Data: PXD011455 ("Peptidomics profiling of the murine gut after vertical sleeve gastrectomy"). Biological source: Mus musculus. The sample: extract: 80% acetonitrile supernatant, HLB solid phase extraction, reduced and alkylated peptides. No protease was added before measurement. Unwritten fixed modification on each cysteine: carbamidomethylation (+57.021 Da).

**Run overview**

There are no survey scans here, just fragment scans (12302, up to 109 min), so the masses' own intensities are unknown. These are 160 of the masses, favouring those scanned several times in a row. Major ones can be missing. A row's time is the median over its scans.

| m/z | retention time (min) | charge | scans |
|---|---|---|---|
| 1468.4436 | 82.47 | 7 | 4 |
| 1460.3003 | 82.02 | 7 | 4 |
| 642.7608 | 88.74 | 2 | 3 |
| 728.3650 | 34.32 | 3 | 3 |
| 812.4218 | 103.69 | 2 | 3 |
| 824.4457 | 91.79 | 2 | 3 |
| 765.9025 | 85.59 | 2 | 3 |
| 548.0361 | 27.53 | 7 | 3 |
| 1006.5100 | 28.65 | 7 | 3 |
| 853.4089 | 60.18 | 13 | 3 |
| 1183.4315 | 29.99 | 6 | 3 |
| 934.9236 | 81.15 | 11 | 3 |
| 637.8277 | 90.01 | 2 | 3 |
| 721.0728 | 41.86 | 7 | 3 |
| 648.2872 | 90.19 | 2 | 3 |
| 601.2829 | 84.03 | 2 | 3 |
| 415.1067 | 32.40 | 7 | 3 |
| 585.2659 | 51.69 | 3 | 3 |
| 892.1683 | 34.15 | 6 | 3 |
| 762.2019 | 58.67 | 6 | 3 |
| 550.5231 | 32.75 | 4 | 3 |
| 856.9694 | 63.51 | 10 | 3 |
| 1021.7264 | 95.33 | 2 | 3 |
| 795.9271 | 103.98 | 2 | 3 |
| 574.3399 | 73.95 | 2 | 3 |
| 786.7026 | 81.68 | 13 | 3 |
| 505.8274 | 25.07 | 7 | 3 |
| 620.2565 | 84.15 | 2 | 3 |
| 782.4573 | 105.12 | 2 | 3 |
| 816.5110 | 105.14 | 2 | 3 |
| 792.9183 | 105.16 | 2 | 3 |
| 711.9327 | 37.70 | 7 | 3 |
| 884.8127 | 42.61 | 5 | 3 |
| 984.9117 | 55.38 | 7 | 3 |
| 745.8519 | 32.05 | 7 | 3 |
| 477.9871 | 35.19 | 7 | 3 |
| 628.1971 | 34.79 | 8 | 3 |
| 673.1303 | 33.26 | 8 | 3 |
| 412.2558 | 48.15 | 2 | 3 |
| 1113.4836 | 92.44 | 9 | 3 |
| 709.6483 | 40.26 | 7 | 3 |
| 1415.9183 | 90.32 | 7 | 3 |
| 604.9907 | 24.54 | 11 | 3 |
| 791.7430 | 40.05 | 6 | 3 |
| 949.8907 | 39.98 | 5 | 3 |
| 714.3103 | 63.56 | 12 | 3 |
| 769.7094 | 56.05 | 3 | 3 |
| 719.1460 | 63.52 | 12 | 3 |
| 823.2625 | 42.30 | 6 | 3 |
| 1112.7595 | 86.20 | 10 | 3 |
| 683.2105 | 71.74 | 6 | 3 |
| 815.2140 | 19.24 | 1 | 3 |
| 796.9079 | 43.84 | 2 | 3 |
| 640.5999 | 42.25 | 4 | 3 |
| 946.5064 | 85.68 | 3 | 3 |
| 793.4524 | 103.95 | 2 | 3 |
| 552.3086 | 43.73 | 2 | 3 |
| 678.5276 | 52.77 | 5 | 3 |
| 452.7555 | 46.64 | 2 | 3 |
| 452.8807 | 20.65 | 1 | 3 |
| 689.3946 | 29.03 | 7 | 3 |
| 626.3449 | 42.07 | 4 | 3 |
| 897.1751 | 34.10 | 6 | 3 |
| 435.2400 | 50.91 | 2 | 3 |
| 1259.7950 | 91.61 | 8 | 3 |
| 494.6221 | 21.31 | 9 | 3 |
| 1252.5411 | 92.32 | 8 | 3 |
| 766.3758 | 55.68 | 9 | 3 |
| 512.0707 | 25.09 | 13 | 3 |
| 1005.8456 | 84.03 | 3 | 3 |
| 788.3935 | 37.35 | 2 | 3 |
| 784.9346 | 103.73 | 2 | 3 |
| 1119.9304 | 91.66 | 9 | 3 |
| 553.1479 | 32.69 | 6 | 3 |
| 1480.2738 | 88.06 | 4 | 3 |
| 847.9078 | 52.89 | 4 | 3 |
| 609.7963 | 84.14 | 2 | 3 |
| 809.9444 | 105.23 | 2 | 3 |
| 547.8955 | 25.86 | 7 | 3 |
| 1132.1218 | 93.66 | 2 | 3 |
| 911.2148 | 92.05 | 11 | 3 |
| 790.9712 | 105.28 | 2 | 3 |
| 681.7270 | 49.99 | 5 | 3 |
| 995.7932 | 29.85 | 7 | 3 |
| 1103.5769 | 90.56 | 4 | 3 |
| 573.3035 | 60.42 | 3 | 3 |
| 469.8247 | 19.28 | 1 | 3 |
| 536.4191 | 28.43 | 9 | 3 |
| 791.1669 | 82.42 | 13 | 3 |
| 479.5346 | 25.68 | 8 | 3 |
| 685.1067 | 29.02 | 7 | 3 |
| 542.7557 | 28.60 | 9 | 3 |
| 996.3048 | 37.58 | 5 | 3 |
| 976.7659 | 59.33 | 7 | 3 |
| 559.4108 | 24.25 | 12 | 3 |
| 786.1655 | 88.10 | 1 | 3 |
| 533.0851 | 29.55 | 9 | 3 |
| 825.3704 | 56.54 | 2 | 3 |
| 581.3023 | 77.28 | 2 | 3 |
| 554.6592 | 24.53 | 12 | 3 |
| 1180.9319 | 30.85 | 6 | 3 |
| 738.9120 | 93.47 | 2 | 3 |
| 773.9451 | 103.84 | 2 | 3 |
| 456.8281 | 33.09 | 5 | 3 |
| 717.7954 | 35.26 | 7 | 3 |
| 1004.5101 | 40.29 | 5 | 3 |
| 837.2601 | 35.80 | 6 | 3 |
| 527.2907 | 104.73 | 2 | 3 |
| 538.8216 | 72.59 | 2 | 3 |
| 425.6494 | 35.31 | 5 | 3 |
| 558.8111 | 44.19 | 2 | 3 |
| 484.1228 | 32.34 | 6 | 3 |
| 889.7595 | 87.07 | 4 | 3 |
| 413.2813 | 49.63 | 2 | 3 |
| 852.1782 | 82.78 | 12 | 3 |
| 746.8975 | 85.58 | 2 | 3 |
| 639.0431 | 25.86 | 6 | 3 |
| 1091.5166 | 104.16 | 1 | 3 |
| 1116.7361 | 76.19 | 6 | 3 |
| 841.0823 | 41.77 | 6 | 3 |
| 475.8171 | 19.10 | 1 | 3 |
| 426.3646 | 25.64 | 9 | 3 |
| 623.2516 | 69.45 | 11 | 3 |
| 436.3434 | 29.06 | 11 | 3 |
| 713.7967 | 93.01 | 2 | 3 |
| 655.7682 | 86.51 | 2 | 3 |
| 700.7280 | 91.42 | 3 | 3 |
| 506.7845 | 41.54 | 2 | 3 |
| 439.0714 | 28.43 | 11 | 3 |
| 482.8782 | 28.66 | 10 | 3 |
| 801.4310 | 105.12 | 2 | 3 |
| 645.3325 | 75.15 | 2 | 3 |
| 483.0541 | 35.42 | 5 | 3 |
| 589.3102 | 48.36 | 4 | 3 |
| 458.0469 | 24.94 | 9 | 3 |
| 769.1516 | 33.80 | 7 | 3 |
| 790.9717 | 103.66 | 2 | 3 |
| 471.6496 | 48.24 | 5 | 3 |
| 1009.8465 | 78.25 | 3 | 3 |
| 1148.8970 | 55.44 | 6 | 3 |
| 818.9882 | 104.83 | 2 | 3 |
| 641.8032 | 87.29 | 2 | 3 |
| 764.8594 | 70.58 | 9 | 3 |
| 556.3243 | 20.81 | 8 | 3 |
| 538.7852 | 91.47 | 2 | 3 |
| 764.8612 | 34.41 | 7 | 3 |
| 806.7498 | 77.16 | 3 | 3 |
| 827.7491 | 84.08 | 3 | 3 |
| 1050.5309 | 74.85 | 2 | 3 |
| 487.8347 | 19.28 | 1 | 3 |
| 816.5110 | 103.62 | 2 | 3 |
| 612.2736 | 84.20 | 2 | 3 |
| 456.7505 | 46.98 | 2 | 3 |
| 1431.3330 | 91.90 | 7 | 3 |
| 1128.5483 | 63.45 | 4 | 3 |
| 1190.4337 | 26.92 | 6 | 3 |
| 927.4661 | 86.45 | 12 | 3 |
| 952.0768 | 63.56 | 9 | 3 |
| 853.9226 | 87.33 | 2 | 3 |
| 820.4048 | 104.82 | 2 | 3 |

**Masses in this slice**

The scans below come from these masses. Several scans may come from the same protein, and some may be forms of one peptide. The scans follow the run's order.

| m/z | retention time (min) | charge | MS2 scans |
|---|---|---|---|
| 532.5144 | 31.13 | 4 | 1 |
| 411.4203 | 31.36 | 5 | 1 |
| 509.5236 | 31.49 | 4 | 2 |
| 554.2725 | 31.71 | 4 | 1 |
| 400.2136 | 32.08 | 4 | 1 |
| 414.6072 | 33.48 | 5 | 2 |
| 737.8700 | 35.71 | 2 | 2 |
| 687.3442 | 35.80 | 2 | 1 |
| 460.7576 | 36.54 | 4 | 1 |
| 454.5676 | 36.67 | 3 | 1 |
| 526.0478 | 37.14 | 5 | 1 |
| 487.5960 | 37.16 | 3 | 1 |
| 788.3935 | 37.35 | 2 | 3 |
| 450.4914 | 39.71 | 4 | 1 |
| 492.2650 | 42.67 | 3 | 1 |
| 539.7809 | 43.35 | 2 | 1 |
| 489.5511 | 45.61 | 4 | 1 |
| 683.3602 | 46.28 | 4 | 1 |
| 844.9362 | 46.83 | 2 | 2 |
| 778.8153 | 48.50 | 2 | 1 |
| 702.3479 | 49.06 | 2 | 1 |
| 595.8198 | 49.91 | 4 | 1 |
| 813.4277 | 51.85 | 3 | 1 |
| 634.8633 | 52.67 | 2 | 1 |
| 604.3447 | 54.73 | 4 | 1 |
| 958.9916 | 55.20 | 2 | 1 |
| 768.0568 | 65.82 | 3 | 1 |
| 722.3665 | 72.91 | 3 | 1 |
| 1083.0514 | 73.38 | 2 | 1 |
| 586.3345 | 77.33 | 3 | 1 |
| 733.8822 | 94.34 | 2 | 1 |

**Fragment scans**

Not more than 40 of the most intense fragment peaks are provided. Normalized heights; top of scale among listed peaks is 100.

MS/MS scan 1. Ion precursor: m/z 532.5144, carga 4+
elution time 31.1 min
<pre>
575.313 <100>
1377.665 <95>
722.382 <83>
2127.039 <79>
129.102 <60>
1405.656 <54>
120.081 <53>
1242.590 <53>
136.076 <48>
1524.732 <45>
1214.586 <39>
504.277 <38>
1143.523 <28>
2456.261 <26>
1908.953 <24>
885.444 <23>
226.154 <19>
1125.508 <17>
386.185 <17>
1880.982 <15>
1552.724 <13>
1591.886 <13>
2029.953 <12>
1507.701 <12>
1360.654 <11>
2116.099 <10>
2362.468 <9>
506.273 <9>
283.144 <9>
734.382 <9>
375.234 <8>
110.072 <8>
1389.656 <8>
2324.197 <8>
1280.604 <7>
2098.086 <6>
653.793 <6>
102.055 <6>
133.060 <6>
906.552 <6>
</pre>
Top candidate: PKCPKCDKEVYFAERVT (prob. 0.98)
Source protein: Cysteine-rich protein 1 (Crip1, P63254)
Peak labels:
102.055,y1-H2O
120.081,imm(F)
136.076,imm(Y)
226.154,b2
375.234,y3
386.185,b3
504.277,y4
575.313,y5
722.382,y6
885.444,y7
1125.508,b9-H2O
1143.523,b9
1242.590,b10
1377.665,a11
1405.656,b11
1524.732,a12
1552.724,b12
2127.039,p

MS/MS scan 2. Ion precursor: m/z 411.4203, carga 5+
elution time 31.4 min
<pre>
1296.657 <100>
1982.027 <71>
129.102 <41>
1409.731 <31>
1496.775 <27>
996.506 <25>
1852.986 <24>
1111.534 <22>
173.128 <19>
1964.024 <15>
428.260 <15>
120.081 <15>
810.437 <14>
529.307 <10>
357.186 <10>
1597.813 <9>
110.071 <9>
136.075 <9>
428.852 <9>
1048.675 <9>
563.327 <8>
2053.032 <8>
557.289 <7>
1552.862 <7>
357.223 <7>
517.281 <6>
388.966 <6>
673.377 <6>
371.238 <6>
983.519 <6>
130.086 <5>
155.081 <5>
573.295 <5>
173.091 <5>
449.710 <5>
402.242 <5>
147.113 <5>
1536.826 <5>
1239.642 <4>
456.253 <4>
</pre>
Top candidate: AERVTSLGKDWHRPCLK (prob. 0.99)
Source protein: Cysteine-rich protein 1 (Crip1, P63254)
Peak labels:
110.071,imm(H)
129.102,y1-H2O
130.086,y1-NH3
147.113,y1
173.091,a2
357.186,b3
357.223,internal RVT
428.260,a4
456.253,b4
517.281,y4
673.377,y5
810.437,y6
996.506,y7
1111.534,y8
1239.642,y9
1296.657,y10
1409.731,y11
1496.775,y12
1597.813,y13
1852.986,y15
1964.024,y16-H2O
1982.027,y16

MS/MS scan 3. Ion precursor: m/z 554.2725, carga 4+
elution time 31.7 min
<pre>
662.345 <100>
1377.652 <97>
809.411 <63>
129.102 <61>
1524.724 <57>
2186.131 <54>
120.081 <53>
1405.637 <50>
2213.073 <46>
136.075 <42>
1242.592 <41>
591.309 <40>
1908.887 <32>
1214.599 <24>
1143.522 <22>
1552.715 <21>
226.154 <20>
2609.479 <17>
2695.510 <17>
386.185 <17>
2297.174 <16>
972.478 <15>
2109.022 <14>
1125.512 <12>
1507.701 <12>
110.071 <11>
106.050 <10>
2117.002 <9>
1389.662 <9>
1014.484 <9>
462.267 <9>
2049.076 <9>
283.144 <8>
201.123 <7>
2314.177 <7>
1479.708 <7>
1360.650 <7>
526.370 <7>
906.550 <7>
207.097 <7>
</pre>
Relative to scan 1, the neutral mass is about 87.03 Da heavier. Recurring here: scan 1's b2, b3, b9, b10, b11 and b12. Moved by the same mass: scan 1's y3 to 462.267 (y4 here), y4 to 591.309 (y5 here), y5 to 662.345 (y6 here), y6 to 809.411 (y7 here), y7 to 972.478 (y8 here).
Top candidate: PKCPKCDKEVYFAERVTS (prob. 0.99)
Source protein: Cysteine-rich protein 1 (Crip1, P63254)
Peak labels:
106.050,y1
120.081,imm(F)
136.075,imm(Y)
201.123,internal VT
207.097,y2
226.154,b2
386.185,b3
462.267,y4
591.309,y5
662.345,y6
809.411,y7
972.478,y8
1014.484,b8
1125.512,b9-H2O
1143.522,b9
1214.599,a10
1242.592,b10
1377.652,a11
1405.637,b11
1524.724,a12
1552.715,b12
1908.887,b15
2109.022,b17
2117.002,y17

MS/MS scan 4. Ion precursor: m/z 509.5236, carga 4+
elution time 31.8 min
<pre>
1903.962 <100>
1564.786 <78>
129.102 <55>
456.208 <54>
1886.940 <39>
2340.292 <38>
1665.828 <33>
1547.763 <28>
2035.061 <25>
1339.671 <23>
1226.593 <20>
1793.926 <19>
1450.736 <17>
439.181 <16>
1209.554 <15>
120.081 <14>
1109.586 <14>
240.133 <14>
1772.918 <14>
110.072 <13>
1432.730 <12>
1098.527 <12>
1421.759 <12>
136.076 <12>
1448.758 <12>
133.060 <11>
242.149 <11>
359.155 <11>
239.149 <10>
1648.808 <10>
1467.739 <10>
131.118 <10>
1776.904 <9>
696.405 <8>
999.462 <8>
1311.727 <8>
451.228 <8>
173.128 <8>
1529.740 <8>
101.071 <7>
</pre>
Top candidate: IQKTPQIQVYSRHPPEN (prob. 0.98)
Source protein: Beta-2-microglobulin (B2m, P01887)
Peak labels:
101.071,imm(Q)
110.072,imm(H)
133.060,y1
136.076,imm(Y)
242.149,b2
359.155,y3
439.181,y4-NH3
456.208,y4
696.405,b6
999.462,y8
1098.527,y9
1209.554,y10-NH3
1226.593,y10
1339.671,y11
1467.739,y12
1547.763,y13-NH3
1564.786,y13
1648.808,y14-NH3
1665.828,y14
1776.904,y15-NH3
1793.926,y15
1903.962,y16-H2O
2035.061,p

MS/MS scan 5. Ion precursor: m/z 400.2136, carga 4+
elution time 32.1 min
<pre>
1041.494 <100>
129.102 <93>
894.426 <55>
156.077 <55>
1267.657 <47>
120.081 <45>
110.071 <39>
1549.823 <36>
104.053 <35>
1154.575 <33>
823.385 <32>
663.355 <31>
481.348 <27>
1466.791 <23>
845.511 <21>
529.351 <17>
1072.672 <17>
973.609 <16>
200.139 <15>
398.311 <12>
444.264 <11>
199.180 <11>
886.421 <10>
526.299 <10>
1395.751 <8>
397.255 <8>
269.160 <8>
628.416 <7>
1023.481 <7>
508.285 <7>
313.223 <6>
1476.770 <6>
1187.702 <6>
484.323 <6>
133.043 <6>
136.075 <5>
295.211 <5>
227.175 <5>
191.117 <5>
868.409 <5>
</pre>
Top candidate: MAKLIFACHEKLH (prob. 0.99)
Source protein: Protein S100-A9 (S100a9, P31725)
Peak labels:
104.053,imm(M)
110.071,imm(H)
120.081,imm(F)
133.043,imm(C(cam))
156.077,y1
199.180,internal LI-CO
200.139,internal AK
227.175,internal LI
269.160,y2
313.223,internal AKL
397.255,y3
444.264,b4
508.285,y4-H2O
526.299,y4
663.355,y5
823.385,y6
894.426,y7
1023.481,y8-H2O
1041.494,y8
1154.575,y9
1267.657,y10
1395.751,y11
1466.791,y12

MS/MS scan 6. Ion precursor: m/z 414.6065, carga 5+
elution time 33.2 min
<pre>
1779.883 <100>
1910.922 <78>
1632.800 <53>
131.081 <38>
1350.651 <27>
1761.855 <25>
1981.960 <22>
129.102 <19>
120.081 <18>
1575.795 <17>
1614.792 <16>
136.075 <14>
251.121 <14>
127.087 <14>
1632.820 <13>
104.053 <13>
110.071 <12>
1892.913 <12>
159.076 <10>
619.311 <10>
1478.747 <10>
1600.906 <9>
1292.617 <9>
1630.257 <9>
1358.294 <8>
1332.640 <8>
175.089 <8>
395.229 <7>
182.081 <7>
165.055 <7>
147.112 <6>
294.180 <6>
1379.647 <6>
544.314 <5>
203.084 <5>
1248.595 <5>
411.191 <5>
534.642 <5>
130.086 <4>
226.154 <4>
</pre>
Top candidate: SAMFGPKGFGRGGAESHTFK (prob. 0.99)
Source protein: Cysteine-rich protein 1 (Crip1, P63254)
Peak labels:
104.053,imm(M)
110.071,imm(H)
120.081,imm(F)
129.102,y1-H2O
130.086,y1-NH3
131.081,a2
147.112,y1
159.076,b2
175.089,internal AM-CO
203.084,internal AM
226.154,internal PK
294.180,y2
395.229,y3
619.311,y5
1332.640,y13-H2O
1350.651,y13
1478.747,y14
1575.795,y15
1614.792,y16-H2O
1632.820,y16
1779.883,y17
1892.913,y18-H2O
1910.922,y18
1981.960,y19

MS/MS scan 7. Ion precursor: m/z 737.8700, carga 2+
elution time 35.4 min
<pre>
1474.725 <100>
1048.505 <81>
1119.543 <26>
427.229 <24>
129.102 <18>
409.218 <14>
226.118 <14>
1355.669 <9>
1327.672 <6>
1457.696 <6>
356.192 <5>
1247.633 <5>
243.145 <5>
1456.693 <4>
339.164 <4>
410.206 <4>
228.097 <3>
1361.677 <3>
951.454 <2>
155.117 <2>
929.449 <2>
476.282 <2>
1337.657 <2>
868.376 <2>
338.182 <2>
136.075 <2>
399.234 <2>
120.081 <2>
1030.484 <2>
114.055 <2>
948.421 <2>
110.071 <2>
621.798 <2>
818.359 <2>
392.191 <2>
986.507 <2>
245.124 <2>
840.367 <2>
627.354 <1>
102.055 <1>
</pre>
Top candidate: [Acetyl]-ANKAPSQMERSIT (prob. 0.99)
Source protein: Protein S100-A9 (S100a9, P31725)
Peak labels:
102.055,y1-H2O
114.055,b1
228.097,b2
243.145,internal NK
338.182,b3-H2O
339.164,b3-NH3
356.192,b3
399.234,a4
409.218,b4-H2O
410.206,b4-NH3
427.229,b4
476.282,y4
621.798,b11++
951.454,y8
1048.505,y9
1119.543,y10
1247.633,y11
1327.672,a12
1337.657,b12-H2O
1355.669,b12
1361.677,y12
1474.725,p

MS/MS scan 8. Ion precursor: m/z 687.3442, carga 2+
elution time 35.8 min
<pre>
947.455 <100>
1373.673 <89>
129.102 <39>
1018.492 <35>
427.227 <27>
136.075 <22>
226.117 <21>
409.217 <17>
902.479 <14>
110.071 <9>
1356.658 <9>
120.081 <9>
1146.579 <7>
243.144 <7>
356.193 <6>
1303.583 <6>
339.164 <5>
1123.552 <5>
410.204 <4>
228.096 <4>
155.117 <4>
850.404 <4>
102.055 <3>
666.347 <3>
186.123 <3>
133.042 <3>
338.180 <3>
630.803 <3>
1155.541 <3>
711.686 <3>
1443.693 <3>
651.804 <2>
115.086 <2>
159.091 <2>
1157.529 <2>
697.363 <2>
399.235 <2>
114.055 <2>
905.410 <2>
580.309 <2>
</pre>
Compared with scan 7, this peptide measures about 101.05 Da lighter. Recurring here: that scan's b1, b2, b3 and b4. Shifted by that mass: scan 7's y8 to 850.404 (y7 here), y9 to 947.455 (y8 here), y10 to 1018.492 (y9 here), y11 to 1146.579 (y10 here).
Top candidate: [Acetyl]-ANKAPSQMERSI (prob. 0.99)
Source protein: Protein S100-A9 (S100a9, P31725)
Peak labels:
102.055,imm(E)
114.055,b1
228.096,b2
243.144,internal NK
338.180,b3-H2O
339.164,b3-NH3
356.193,b3
399.235,a4
409.217,b4-H2O
410.204,b4-NH3
427.227,b4
850.404,y7
947.455,y8
1018.492,y9
1146.579,y10
1155.541,b10
1373.673,p

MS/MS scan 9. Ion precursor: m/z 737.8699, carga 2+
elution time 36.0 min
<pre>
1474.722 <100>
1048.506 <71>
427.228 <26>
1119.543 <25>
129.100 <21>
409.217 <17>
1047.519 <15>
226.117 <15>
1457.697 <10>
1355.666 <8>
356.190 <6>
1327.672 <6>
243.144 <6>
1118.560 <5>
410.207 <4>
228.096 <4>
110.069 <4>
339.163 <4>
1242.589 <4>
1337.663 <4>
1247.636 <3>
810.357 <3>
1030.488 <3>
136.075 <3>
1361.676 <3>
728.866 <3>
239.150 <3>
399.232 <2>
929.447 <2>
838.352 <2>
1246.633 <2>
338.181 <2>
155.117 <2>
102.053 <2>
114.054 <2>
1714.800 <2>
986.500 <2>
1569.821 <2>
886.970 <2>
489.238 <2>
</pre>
The same precursor as scan 7. Shared peaks include that scan's b2, b3, b4, b12, y9, y10, y11 and y12.
Top candidate: [Acetyl]-ANKAPSQMERSIT (prob. 0.99)
Source protein: Protein S100-A9 (S100a9, P31725)
Peak labels:
102.053,y1-H2O
114.054,b1
228.096,b2
243.144,internal NK
338.181,b3-H2O
339.163,b3-NH3
356.190,b3
399.232,a4
409.217,b4-H2O
427.228,b4
728.866,p-H2O++
1030.488,y9-H2O
1048.506,y9
1119.543,y10
1242.589,b11
1247.636,y11
1327.672,a12
1337.663,b12-H2O
1355.666,b12
1361.676,y12
1474.722,p

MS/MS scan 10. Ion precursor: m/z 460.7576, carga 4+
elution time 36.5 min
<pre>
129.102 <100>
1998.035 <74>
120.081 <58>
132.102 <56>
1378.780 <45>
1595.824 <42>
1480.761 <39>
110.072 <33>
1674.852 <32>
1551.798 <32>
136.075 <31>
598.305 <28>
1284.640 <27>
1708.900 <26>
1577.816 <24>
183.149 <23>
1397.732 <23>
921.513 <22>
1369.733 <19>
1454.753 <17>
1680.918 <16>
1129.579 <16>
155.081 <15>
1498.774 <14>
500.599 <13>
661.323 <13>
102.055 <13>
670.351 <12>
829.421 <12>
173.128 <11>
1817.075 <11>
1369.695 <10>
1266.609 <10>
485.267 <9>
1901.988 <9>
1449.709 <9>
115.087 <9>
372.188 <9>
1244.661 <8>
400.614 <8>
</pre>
Top candidate: KGADINAPDKHHITPLL (prob. 0.99)
Source protein: Myotrophin (Mtpn, P62774)
Peak labels:
110.072,imm(H)
120.081,b3-H2O++
132.102,y1
372.188,b4
485.267,b5
670.351,b7
1129.579,b11-H2O
1284.640,b12
1369.733,a13
1397.732,b13
1480.761,b14-H2O
1498.774,b14
1577.816,b15-H2O
1595.824,b15
1680.918,a16
1708.900,b16

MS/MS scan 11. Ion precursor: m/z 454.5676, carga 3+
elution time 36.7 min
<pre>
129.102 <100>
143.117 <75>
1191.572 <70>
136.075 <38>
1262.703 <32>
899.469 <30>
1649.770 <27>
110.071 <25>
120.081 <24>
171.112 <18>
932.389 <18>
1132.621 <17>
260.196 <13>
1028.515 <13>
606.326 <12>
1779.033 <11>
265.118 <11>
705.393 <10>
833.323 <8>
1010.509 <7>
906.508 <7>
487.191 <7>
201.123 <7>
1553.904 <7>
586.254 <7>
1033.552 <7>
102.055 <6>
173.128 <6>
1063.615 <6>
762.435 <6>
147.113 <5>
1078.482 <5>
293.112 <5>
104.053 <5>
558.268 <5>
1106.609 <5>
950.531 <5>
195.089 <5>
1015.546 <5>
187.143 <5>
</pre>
Top candidate: AVYEGHVSCVKL (prob. 0.99)
Source protein: Myotrophin (Mtpn, P62774)
Peak labels:
102.055,imm(E)
110.071,imm(H)
136.075,imm(Y)
143.117,a2
171.112,b2
195.089,internal GH
260.196,y2
265.118,internal YE-CO
293.112,internal YE
487.191,internal YEGH
606.326,y5
705.393,y6
899.469,y8
1010.509,y9-H2O
1028.515,y9
1191.572,y10

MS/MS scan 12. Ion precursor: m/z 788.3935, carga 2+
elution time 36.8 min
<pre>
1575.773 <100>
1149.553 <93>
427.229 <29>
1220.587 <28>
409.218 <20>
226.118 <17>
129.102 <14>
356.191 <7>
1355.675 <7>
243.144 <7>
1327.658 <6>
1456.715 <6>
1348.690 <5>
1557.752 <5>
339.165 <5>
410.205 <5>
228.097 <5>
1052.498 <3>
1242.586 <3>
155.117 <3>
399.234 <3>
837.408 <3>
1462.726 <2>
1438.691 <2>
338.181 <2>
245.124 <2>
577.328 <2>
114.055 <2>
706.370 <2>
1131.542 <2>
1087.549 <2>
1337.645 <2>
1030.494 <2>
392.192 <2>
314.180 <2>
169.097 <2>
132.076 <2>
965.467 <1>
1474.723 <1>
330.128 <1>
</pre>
Against scan 7, this peptide measures about 101.05 Da heavier. Recurring here: scan 7's b1, b2, b3, b4 and b12. Shifted by that mass: scan 7's y4 to 577.328 (y5 here), y8 to 1052.498 (y9 here), y9 to 1149.553 (y10 here), y10 to 1220.587 (y11 here), y11 to 1348.690 (y12 here).
Top candidate: [Acetyl]-ANKAPSQMERSITT (prob. 0.99)
Source protein: Protein S100-A9 (S100a9, P31725)
Peak labels:
114.055,b1
169.097,internal AP
228.097,b2
243.144,internal NK
314.180,internal NKA
338.181,b3-H2O
339.165,b3-NH3
356.191,b3
399.234,a4
409.218,b4-H2O
410.205,b4-NH3
427.229,b4
577.328,y5
706.370,y6
837.408,y7
965.467,y8
1052.498,y9
1131.542,y10-H2O
1149.553,y10
1220.587,y11
1242.586,b11
1348.690,y12
1355.675,b12
1456.715,b13
1462.726,y13
1575.773,p

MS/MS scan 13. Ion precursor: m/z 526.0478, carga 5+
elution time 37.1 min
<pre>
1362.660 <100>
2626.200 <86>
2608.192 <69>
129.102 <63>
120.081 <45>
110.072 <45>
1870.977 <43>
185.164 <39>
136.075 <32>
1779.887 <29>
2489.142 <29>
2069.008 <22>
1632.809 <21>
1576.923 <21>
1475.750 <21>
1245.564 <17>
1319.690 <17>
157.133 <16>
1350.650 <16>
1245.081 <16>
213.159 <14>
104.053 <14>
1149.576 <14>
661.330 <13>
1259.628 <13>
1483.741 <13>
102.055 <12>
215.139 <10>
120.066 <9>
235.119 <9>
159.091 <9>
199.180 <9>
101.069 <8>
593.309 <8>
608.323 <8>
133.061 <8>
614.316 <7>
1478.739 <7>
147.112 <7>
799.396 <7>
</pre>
Compared with scan 6, the neutral mass is about 557.21 Da heavier. The peaks in common include scan 6's y1, y13, y14, y16 and y17.
Top candidate: HPCYSAMFGPKGFGRGGAESHTFK (prob. 0.90)
Source protein: Cysteine-rich protein 1 (Crip1, P63254)
Peak labels:
102.055,imm(E)
104.053,imm(M)
110.072,imm(H)
120.081,imm(F)
129.102,y1-H2O
136.075,imm(Y)
147.112,y1
235.119,b2
661.330,y19+++
1245.081,y23++
1350.650,y13
1478.739,y14
1632.809,y16
1779.887,y17
2069.008,y20
2489.142,y23
2626.200,p

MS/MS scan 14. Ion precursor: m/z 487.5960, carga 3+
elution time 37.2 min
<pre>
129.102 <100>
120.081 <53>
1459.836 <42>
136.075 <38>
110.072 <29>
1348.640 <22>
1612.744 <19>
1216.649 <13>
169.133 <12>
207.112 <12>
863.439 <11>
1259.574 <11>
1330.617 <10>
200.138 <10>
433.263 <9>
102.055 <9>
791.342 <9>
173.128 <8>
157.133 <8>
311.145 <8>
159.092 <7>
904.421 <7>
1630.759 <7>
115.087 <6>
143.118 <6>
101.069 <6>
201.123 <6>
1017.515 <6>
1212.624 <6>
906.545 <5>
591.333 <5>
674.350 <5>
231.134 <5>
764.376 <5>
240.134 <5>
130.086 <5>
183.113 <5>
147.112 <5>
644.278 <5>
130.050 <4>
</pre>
Top candidate: LMAKLIFACHEK (prob. 0.99)
Source protein: Protein S100-A9 (S100a9, P31725)
Peak labels:
102.055,imm(E)
110.072,imm(H)
120.081,imm(F)
129.102,y1-H2O
130.086,y1-NH3
147.112,y1
207.112,y3++
644.278,y5
674.350,y11++
791.342,y6
904.421,y7
1017.515,y8
1216.649,y10

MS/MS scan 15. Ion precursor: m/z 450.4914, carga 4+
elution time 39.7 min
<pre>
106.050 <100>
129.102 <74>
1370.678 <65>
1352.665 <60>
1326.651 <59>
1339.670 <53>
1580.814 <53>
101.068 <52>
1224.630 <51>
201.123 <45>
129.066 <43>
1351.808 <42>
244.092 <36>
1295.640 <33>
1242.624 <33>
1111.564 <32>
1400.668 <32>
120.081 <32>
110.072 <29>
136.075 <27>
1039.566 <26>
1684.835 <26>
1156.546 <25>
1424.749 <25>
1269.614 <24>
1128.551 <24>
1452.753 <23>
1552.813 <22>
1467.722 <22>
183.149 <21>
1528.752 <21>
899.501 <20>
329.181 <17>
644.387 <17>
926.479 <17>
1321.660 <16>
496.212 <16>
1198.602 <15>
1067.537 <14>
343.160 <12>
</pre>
Top candidate: GADINAPDKHHITPLLS (prob. 0.99)
Source protein: Myotrophin (Mtpn, P62774)
Peak labels:
106.050,y1
110.072,imm(H)
129.066,b2
201.123,y2-H2O
244.092,b3
343.160,internal DIN
899.501,y8-H2O
1128.551,a11
1156.546,b11
1352.665,b13-H2O
1370.678,b13
1424.749,y13-H2O
1467.722,b14
1552.813,a15
1580.814,b15

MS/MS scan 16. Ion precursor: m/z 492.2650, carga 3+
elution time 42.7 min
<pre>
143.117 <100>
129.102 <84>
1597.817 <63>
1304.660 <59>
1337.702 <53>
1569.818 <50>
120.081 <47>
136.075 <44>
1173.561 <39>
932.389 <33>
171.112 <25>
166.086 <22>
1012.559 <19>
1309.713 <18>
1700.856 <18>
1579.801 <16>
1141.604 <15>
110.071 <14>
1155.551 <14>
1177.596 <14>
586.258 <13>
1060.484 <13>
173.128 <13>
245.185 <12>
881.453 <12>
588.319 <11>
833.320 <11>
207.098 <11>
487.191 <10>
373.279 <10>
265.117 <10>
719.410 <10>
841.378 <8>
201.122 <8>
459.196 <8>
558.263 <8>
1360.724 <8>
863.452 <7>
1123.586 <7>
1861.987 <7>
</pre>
Relative to scan 11, the neutral mass is about 113.09 Da heavier. Recurring here: scan 11's b2. Moved by the same mass: scan 11's y2 to 373.279 (y3 here), y5 to 719.410 (y6 here), y8 to 1012.559 (y9 here), y9 to 1141.604 (y10 here), y10 to 1304.660 (y11 here).
Top candidate: AVYEGHVSCVKLL (prob. 0.90)
Source protein: Myotrophin (Mtpn, P62774)
Peak labels:
110.071,imm(H)
136.075,imm(Y)
143.117,a2
171.112,b2
245.185,y2
373.279,y3
487.191,internal YEGH
719.410,y6
1012.559,y9
1123.586,y10-H2O
1141.604,y10
1304.660,y11

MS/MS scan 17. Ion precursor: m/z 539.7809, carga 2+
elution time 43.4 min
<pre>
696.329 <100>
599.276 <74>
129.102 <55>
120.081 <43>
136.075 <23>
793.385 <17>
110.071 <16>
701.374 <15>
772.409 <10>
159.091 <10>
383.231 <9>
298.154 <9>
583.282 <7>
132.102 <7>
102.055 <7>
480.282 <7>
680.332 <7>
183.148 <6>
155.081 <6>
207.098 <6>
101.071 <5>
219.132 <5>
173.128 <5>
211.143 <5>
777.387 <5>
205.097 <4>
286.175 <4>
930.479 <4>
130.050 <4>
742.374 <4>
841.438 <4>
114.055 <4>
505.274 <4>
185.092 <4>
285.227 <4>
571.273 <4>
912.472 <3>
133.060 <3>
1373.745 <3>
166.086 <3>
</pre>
Top candidate: [Acetyl]-AAEREPPPLG (prob. 0.99)
Source protein: Sorting nexin-2 (Snx2, Q9CWK8)
Peak labels:
102.055,imm(E)
114.055,b1
183.148,internal PL-CO
185.092,b2
211.143,internal PL
286.175,y3
383.231,y4
480.282,y5
599.276,b5
696.329,b6
793.385,b7

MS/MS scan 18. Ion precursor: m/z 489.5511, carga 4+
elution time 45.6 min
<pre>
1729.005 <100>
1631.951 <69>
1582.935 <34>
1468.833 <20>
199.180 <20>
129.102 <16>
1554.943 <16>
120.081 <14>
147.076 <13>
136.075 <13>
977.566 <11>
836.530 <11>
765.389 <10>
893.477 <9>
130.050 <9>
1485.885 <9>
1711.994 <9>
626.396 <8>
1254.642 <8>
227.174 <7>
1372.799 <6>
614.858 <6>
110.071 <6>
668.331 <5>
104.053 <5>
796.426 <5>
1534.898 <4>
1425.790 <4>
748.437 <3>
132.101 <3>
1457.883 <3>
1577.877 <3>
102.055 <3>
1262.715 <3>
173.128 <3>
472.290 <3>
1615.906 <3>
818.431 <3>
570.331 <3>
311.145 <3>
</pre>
Top candidate: ILPPTRPTDKPLRLPLQ (prob. 0.90)
Source protein: Elongation factor 1-alpha 1 (Eef1a1, P10126) (or a close relative)
Peak labels:
130.050,y1-NH3
147.076,y1
199.180,a2
227.174,b2
626.396,y5
668.331,internal PTRPTD
836.530,y7
1457.883,a13
1485.885,b13
1534.898,y13
1631.951,y14
1729.005,y15

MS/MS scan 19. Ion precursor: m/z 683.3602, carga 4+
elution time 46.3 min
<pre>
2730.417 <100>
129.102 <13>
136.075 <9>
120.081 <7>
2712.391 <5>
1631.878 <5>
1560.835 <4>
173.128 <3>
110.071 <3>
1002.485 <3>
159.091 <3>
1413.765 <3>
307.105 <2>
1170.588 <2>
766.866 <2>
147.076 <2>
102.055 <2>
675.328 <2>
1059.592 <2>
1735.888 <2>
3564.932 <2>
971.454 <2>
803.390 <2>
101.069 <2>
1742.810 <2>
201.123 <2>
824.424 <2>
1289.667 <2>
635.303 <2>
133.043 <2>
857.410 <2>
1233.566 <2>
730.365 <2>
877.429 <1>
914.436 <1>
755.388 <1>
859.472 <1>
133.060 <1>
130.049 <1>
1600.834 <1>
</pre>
Top candidate: [Acetyl]-SQSRDLQGGKAFGLLKAQQEERLE (prob. 0.90)
Source protein: Allograft inflammatory factor 1 (Aif1, O70200)
Peak labels:
102.055,a1
120.081,imm(F)
130.049,b1
675.328,y5
803.390,y6
857.410,b7
914.436,b8
971.454,b9
1002.485,y8
1170.588,b11
1413.765,y12
1560.835,y13
1600.834,b15
1631.878,y14
2730.417,p

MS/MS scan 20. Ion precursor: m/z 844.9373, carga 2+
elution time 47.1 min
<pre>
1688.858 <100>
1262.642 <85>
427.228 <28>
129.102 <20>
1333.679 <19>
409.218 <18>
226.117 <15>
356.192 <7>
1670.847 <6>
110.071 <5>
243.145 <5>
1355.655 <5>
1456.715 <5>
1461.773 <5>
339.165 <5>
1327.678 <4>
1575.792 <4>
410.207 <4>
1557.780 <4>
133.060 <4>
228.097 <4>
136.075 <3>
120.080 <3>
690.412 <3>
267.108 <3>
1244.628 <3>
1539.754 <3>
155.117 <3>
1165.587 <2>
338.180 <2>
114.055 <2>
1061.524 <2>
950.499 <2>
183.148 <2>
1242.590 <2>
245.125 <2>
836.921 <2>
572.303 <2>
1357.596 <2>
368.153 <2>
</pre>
Compared with scan 12, this peptide measures about 113.09 Da heavier. Shared peaks include scan 12's b1, b2, b3, b4, b11, b12 and b13. Shifted by that mass: scan 12's y5 to 690.412 (y6 here), y7 to 950.499 (y8 here), y9 to 1165.587 (y10 here), y10 to 1262.642 (y11 here), y11 to 1333.679 (y12 here).
Top candidate: [Acetyl]-ANKAPSQMERSITTI (prob. 0.99)
Source protein: Protein S100-A9 (S100a9, P31725)
Peak labels:
114.055,b1
228.097,b2
243.145,internal NK
338.180,b3-H2O
339.165,b3-NH3
356.192,b3
409.218,b4-H2O
410.207,b4-NH3
427.228,b4
690.412,y6
950.499,y8
1061.524,y9-NH3
1165.587,y10
1242.590,b11
1244.628,y11-H2O
1262.642,y11
1327.678,a12
1333.679,y12
1355.655,b12
1456.715,b13
1461.773,y13
1539.754,b14-H2O
1557.780,b14
1575.792,y14
1688.858,p

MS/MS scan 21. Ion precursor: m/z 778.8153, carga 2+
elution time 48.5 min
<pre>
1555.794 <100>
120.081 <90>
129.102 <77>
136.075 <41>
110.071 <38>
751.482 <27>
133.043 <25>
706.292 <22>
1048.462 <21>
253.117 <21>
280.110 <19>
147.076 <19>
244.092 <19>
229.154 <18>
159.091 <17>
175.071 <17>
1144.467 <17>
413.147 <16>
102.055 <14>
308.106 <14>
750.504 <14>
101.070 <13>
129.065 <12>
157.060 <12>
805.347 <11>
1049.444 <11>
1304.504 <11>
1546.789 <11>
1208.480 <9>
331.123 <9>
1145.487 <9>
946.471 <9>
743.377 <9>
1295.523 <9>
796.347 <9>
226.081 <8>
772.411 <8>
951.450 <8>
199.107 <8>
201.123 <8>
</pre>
Top candidate: SSSSCGWVHGVCFS (prob. 0.99)
Source protein: Actin-related protein 2/3 complex subunit 1B (Arpc1b, Q9WV32)
Peak labels:
110.071,imm(H)
120.081,imm(F)
133.043,imm(C(cam))
147.076,a2
157.060,b2-H2O
159.091,imm(W)
175.071,b2
244.092,b3-H2O
253.117,y2
280.110,internal CF-CO
308.106,internal CF
331.123,b4-H2O
413.147,y3
706.292,y6
805.347,y7
1048.462,y9
1144.467,b11
1208.480,y10
1295.523,y11
1304.504,b12

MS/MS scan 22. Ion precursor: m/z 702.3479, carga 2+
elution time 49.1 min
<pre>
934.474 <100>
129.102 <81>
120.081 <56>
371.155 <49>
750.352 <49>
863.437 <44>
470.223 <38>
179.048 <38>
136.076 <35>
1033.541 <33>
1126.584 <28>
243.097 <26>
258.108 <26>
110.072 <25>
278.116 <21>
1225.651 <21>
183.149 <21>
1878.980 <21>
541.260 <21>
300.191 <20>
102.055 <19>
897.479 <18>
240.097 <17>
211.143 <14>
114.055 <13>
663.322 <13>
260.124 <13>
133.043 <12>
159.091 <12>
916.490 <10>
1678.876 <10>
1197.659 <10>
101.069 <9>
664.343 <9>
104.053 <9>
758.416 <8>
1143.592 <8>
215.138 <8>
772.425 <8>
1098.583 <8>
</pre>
Top candidate: [Acetyl]-AEQVALSRTQVC (prob. 0.99)
Source protein: Glucose-6-phosphate 1-dehydrogenase X (G6pdx, Q00612)
Peak labels:
102.055,imm(E)
114.055,b1
133.043,imm(C(cam))
179.048,y1
240.097,internal EQ-H2O
243.097,b2
258.108,internal EQ
278.116,y2
371.155,b3
470.223,b4
541.260,b5
663.322,y5
750.352,y6
863.437,y7
897.479,b8
934.474,y8
1033.541,y9
1098.583,a10
1126.584,b10
1143.592,y10-H2O
1197.659,a11
1225.651,b11

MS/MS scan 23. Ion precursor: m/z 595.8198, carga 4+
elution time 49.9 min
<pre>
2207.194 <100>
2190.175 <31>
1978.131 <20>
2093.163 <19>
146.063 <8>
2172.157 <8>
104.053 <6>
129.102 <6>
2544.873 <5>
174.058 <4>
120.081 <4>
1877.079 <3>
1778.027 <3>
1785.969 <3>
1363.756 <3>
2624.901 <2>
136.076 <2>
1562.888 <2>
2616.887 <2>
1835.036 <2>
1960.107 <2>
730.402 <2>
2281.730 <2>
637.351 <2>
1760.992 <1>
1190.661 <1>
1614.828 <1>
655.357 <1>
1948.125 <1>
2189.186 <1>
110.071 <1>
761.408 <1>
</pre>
Top candidate: [Acetyl]-MNDTVTIRTRKFMTNRLLQ (prob. 0.45); [Acetyl]-MNDTVTLRTRKFMTNRLLQ (prob. 0.45)
The sequence fits with Ile and with Leu.
Source protein: Small ribosomal subunit protein eS24 (Rps24, P62849)
Peak labels under the best match:
104.053,imm(M)
120.081,imm(F)
146.063,a1
174.058,b1
1760.992,y14-NH3
1778.027,y14
1877.079,y15
1960.107,y16-H2O
1978.131,y16
2093.163,y17
2189.186,y18-H2O
2190.175,y18-NH3
2207.194,y18

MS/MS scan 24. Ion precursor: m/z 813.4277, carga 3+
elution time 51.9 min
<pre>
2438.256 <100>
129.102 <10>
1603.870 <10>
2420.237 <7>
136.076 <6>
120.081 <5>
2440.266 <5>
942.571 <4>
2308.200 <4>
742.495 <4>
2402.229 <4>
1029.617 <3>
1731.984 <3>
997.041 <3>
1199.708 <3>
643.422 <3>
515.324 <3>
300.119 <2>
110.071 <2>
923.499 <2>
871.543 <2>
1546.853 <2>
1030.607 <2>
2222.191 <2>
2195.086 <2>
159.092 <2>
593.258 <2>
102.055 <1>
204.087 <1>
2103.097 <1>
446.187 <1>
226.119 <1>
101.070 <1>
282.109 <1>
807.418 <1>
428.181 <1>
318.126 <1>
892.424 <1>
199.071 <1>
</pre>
Top candidate: [Acetyl]-SSTQFNKGPSYGLSAEVKNRLL (prob. 0.99)
Source protein: Calponin-2 (Cnn2, Q08093)
Peak labels:
101.070,imm(Q)
102.055,a1
120.081,imm(F)
136.076,imm(Y)
199.071,b2-H2O
300.119,b3-H2O
318.126,b3
428.181,b4-H2O
446.187,b4
515.324,y4
593.258,b5
643.422,y5
742.495,y6
807.418,p-H2O+++
871.543,y7
892.424,b8
923.499,y17++
942.571,y8
997.041,y18++
1029.617,y9
1199.708,y11
1546.853,y14
1603.870,y15
1731.984,y16
2103.097,y19-H2O
2222.191,y20
2438.256,p

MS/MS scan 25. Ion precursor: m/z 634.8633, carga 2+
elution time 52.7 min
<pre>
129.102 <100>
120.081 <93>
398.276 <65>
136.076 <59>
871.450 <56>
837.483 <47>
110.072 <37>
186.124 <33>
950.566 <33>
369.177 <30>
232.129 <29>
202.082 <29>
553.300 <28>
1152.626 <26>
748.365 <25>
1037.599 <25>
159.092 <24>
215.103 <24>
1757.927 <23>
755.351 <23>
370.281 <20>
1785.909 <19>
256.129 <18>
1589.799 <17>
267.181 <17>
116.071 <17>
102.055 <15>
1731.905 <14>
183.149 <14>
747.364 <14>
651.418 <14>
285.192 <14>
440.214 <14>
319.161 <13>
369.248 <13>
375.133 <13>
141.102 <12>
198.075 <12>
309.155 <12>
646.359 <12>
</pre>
Top candidate: GKVLPGVDALSNV (prob. 0.99)
Source protein: Phosphoglycerate kinase 1 (Pgk1, P09411)
Peak labels:
186.124,b2
215.103,y2-NH3
232.129,y2
267.181,b3-H2O
285.192,b3
319.161,y3
369.177,internal PGVD
370.281,a4
398.276,b4
440.214,internal PGVDA
553.300,internal PGVDAL
651.418,b7
837.483,b9
871.450,y9
950.566,b10
1037.599,b11

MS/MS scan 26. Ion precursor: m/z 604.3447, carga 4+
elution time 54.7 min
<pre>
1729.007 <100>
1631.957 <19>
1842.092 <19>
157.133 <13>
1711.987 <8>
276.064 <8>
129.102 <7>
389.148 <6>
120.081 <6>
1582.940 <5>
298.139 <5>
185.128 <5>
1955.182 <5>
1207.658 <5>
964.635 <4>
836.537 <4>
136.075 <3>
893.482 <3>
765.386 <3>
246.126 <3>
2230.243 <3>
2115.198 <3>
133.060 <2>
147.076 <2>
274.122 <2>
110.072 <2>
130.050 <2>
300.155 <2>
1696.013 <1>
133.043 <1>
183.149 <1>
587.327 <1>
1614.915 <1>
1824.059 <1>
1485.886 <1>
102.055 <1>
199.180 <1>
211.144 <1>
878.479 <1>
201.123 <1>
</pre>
Compared with scan 18, this peptide measures about 459.17 Da heavier. The peaks in common include scan 18's y1, y7, y14 and y15.
Top candidate: ALDCILPPTRPTDKPLRLPLQ (prob. 0.90)
Source protein: Elongation factor 1-alpha 1 (Eef1a1, P10126)
Peak labels:
130.050,y1-NH3
133.043,imm(C(cam))
147.076,y1
157.133,a2
183.149,internal LP-CO
185.128,b2
211.144,internal LP
246.126,internal CI-CO
274.122,internal CI
276.064,internal DC
300.155,b3
389.148,internal LDC
765.386,b7-H2O
836.537,y7
964.635,y8
1614.915,y14-NH3
1631.957,y14
1711.987,y15-NH3
1729.007,y15
1824.059,y16-H2O
1842.092,y16
1955.182,y17
2115.198,y18
2230.243,y19

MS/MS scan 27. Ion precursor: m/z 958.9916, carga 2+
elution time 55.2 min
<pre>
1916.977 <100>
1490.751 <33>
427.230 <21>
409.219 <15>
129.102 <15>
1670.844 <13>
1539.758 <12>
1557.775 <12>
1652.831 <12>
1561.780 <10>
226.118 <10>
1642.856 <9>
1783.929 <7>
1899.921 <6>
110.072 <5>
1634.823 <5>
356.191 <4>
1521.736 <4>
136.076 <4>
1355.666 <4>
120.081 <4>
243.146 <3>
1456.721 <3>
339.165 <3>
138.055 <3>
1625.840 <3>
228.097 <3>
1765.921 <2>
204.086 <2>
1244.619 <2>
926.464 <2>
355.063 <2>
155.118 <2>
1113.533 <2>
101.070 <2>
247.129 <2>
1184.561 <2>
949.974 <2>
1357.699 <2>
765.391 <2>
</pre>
Relative to scan 20, the neutral mass is about 228.11 Da heavier. The peaks in common include that scan's b2, b3, b4, b12, b13 and b14. Shifted by that mass: that scan's y11 to 1490.751 (y13 here), y12 to 1561.780 (y14 here).
Top candidate: [Acetyl]-ANKAPSQMERSITTIID (prob. 0.99)
Source protein: Protein S100-A9 (S100a9, P31725)
Peak labels:
101.070,imm(Q)
228.097,b2
243.146,internal NK
247.129,y2
339.165,b3-NH3
356.191,b3
409.219,b4-H2O
427.230,b4
949.974,p-H2O++
1355.666,b12
1456.721,b13
1490.751,y13
1539.758,b14-H2O
1557.775,b14
1561.780,y14
1642.856,a15
1652.831,b15-H2O
1670.844,b15
1765.921,b16-H2O
1783.929,b16
1916.977,p

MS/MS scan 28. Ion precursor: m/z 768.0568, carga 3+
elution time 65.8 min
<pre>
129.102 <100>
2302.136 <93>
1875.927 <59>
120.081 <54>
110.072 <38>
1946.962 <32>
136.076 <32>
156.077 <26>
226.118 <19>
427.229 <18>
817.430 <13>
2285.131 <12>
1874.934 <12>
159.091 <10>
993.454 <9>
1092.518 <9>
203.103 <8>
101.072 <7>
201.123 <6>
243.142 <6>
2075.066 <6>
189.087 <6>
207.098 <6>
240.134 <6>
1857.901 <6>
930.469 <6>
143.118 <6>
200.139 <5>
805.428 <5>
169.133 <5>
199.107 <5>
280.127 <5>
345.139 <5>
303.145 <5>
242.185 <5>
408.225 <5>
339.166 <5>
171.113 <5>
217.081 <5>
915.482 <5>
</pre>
Against scan 27, this peptide measures about 385.18 Da heavier. The peaks in common include that scan's b4. Shifted by that mass: that scan's y13 to 1875.927 (y16 here), y14 to 1946.962 (y17 here).
Top candidate: [Acetyl]-ANKAPSQMERSITTIIDTFH (prob. 0.90)
Source protein: Protein S100-A9 (S100a9, P31725)
Peak labels:
101.072,imm(Q)
110.072,imm(H)
120.081,imm(F)
156.077,y1
303.145,y2
339.166,b3-NH3
427.229,b4
1857.901,y16-H2O
1875.927,y16
1946.962,y17
2075.066,y18
2302.136,p

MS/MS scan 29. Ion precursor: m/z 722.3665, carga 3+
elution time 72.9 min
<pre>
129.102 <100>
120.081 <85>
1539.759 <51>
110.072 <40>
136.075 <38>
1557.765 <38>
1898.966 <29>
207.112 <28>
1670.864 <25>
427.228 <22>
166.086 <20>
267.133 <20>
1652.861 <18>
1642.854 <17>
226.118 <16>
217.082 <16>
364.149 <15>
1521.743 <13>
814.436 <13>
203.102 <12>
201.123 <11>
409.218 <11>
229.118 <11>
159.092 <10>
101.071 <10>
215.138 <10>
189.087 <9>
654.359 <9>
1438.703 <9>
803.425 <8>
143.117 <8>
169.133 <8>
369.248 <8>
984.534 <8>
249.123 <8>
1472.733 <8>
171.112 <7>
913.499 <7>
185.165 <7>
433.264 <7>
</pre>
Compared with scan 27, this peptide measures about 248.11 Da heavier. Shared peaks include scan 27's b4, b14 and b15.
Top candidate: [Acetyl]-ANKAPSQMERSITTIIDTF (prob. 0.90)
Source protein: Protein S100-A9 (S100a9, P31725)
Peak labels:
101.071,imm(Q)
120.081,imm(F)
166.086,y1
189.087,internal DT-CO
201.123,internal SI
203.102,internal TT
215.138,internal IT
217.082,internal DT
229.118,internal ID
249.123,y2-H2O
267.133,y2
364.149,y3-H2O
409.218,b4-H2O
427.228,b4
1438.703,b13-H2O
1539.759,b14-H2O
1557.765,b14
1642.854,a15
1670.864,b15
1898.966,b17

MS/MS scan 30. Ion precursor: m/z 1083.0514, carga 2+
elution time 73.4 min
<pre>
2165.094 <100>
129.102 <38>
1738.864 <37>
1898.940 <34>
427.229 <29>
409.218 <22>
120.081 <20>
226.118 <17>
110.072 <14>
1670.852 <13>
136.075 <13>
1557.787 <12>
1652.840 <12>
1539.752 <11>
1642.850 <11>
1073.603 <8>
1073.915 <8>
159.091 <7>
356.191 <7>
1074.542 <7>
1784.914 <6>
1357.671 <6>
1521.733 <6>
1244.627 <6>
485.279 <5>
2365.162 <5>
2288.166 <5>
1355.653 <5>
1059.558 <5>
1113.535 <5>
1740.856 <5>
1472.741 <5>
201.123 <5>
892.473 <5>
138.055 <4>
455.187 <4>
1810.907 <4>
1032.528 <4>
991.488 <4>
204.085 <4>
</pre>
The same neutral mass as scan 29, at another charge and at about the same time. Shared peaks include that scan's b4, b14, b15 and b17.
Top candidate: [Acetyl]-ANKAPSQMERSITTIIDTF (prob. 0.90)
Source protein: Protein S100-A9 (S100a9, P31725)
Peak labels:
120.081,imm(F)
201.123,internal SI
356.191,b3
409.218,b4-H2O
427.229,b4
892.473,b16++
991.488,b18-H2O++
1074.542,p-NH3++
1355.653,b12
1539.752,b14-H2O
1557.787,b14
1642.850,a15
1652.840,b15-H2O
1670.852,b15
1738.864,y15
1898.940,b17
2165.094,p

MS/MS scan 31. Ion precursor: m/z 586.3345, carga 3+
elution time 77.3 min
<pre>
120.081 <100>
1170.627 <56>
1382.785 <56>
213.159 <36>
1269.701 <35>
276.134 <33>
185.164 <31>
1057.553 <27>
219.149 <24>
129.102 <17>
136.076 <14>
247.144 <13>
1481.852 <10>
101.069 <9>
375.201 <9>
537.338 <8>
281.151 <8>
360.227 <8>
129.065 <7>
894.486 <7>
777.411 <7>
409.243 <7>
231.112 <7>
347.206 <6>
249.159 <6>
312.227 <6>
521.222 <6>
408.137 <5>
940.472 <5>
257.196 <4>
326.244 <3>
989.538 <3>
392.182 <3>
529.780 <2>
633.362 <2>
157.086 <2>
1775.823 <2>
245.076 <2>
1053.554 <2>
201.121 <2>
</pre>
Top candidate: GAFVLVLYDEIKKYV (prob. 0.99)
Source protein: ADP/ATP translocase 1 (Slc25a4, P48962)
Peak labels:
120.081,imm(F)
129.065,b2
136.076,imm(Y)
185.164,internal VL-CO
213.159,internal VL
219.149,internal FV-CO
245.076,internal DE
247.144,internal FV
257.196,internal KK
276.134,b3
281.151,y2
312.227,internal VLV
326.244,internal LVL
347.206,a4
360.227,internal FVL
375.201,b4
392.182,internal LYD
408.137,internal YDE
409.243,y3
521.222,internal LYDE
537.338,y4
894.486,y7
1057.553,y8
1170.627,y9
1269.701,y10
1382.785,y11
1481.852,y12

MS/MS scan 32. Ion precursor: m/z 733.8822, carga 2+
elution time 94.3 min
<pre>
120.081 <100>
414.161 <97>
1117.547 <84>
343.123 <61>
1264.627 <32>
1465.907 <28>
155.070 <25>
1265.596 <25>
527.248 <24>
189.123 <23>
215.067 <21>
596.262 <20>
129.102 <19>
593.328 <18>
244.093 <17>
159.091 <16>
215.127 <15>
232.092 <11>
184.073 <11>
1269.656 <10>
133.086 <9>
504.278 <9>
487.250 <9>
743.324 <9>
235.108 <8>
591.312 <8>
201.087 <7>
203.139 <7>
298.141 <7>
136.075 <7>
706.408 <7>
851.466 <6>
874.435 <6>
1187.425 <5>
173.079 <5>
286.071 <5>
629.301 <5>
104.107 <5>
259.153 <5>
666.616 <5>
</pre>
Top candidate: [Acetyl]-GDQALSFLKDFLA (prob. 0.99)
Source protein: ADP/ATP translocase 1 (Slc25a4, P48962)
Peak labels:
120.081,imm(F)
203.139,y2
215.067,b2
235.108,internal SF
244.093,internal DQ
343.123,b3
414.161,b4
504.278,internal FLKD
527.248,b5
593.328,y5
596.262,b6-H2O
706.408,y6
743.324,b7-H2O
874.435,b8
1117.547,b10
1264.627,b11

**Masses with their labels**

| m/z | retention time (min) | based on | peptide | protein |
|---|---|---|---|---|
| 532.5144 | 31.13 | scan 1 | PKCPKCDKEVYFAERVT | Crip1 |
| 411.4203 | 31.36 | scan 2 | AERVTSLGKDWHRPCLK | Crip1 |
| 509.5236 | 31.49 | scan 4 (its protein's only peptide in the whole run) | IQKTPQIQVYSRHPPEN | B2m (rests on one peptide) |
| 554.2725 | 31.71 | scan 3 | PKCPKCDKEVYFAERVTS | Crip1 |
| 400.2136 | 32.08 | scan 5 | MAKLIFACHEKLH | S100a9 |
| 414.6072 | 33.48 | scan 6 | SAMFGPKGFGRGGAESHTFK | Crip1 |
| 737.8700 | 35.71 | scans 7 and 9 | [Acetyl]-ANKAPSQMERSIT | S100a9 |
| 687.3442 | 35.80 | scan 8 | [Acetyl]-ANKAPSQMERSI | S100a9 |
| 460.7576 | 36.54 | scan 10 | KGADINAPDKHHITPLL | Mtpn |
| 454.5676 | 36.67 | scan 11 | AVYEGHVSCVKL | Mtpn |
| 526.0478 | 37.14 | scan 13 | HPCYSAMFGPKGFGRGGAESHTFK | Crip1 |
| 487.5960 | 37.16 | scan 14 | LMAKLIFACHEK | S100a9 |
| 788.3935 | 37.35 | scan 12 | [Acetyl]-ANKAPSQMERSITT | S100a9 |
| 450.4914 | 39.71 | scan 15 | GADINAPDKHHITPLLS | Mtpn |
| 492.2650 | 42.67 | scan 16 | AVYEGHVSCVKLL | Mtpn |
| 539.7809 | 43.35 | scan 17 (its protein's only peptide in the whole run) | [Acetyl]-AAEREPPPLG | Snx2 (rests on one peptide) |
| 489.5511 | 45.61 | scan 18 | ILPPTRPTDKPLRLPLQ | Eef1a1 (or a close relative) |
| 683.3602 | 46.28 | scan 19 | [Acetyl]-SQSRDLQGGKAFGLLKAQQEERLE | Aif1 |
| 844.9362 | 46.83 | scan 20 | [Acetyl]-ANKAPSQMERSITTI | S100a9 |
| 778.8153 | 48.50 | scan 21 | SSSSCGWVHGVCFS | Arpc1b |
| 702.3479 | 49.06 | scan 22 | [Acetyl]-AEQVALSRTQVC | G6pdx |
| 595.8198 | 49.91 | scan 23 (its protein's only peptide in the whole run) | [Acetyl]-MNDTVTIRTRKFMTNRLLQ (I or L uncertain) | Rps24 (rests on one peptide) |
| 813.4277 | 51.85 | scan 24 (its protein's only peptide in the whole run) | [Acetyl]-SSTQFNKGPSYGLSAEVKNRLL | Cnn2 (rests on one peptide) |
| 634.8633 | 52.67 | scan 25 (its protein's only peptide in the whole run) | GKVLPGVDALSNV | Pgk1 (rests on one peptide) |
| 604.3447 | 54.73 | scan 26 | ALDCILPPTRPTDKPLRLPLQ | Eef1a1 |
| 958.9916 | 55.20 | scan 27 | [Acetyl]-ANKAPSQMERSITTIID | S100a9 |
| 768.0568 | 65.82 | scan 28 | [Acetyl]-ANKAPSQMERSITTIIDTFH | S100a9 |
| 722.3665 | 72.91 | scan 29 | [Acetyl]-ANKAPSQMERSITTIIDTF | S100a9 |
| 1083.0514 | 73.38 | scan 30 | [Acetyl]-ANKAPSQMERSITTIIDTF | S100a9 |
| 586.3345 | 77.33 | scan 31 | GAFVLVLYDEIKKYV | Slc25a4 |
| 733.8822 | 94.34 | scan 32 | [Acetyl]-GDQALSFLKDFLA | Slc25a4 |

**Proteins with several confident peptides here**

- Scans 1, 2, 3, 6 and 13: 5 peptides of Cysteine-rich protein 1 (Crip1, P63254). These scans cover residues 2-30 and 54-77 of its 77 residues.
- Scans 5, 7, 8, 9, 12, 14, 20, 27, 28, 29 and 30: 9 peptides of Protein S100-A9 (S100a9, P31725). These scans cover residues 2-21 and 83-96 of its 113 residues.
- Scans 10, 11, 15 and 16: 4 peptides of Myotrophin (Mtpn, P62774). These scans cover residues 57-87 of its 118 residues.
- Scans 18 and 26: 2 peptides of Elongation factor 1-alpha 1 (Eef1a1, P10126). These scans cover residues 231-251 of its 462 residues. 1 of the peptides could also come from a close relative.
- Scans 31 and 32: 2 peptides of ADP/ATP translocase 1 (Slc25a4, P48962). These scans cover residues 2-14 and 284-298 of its 298 residues.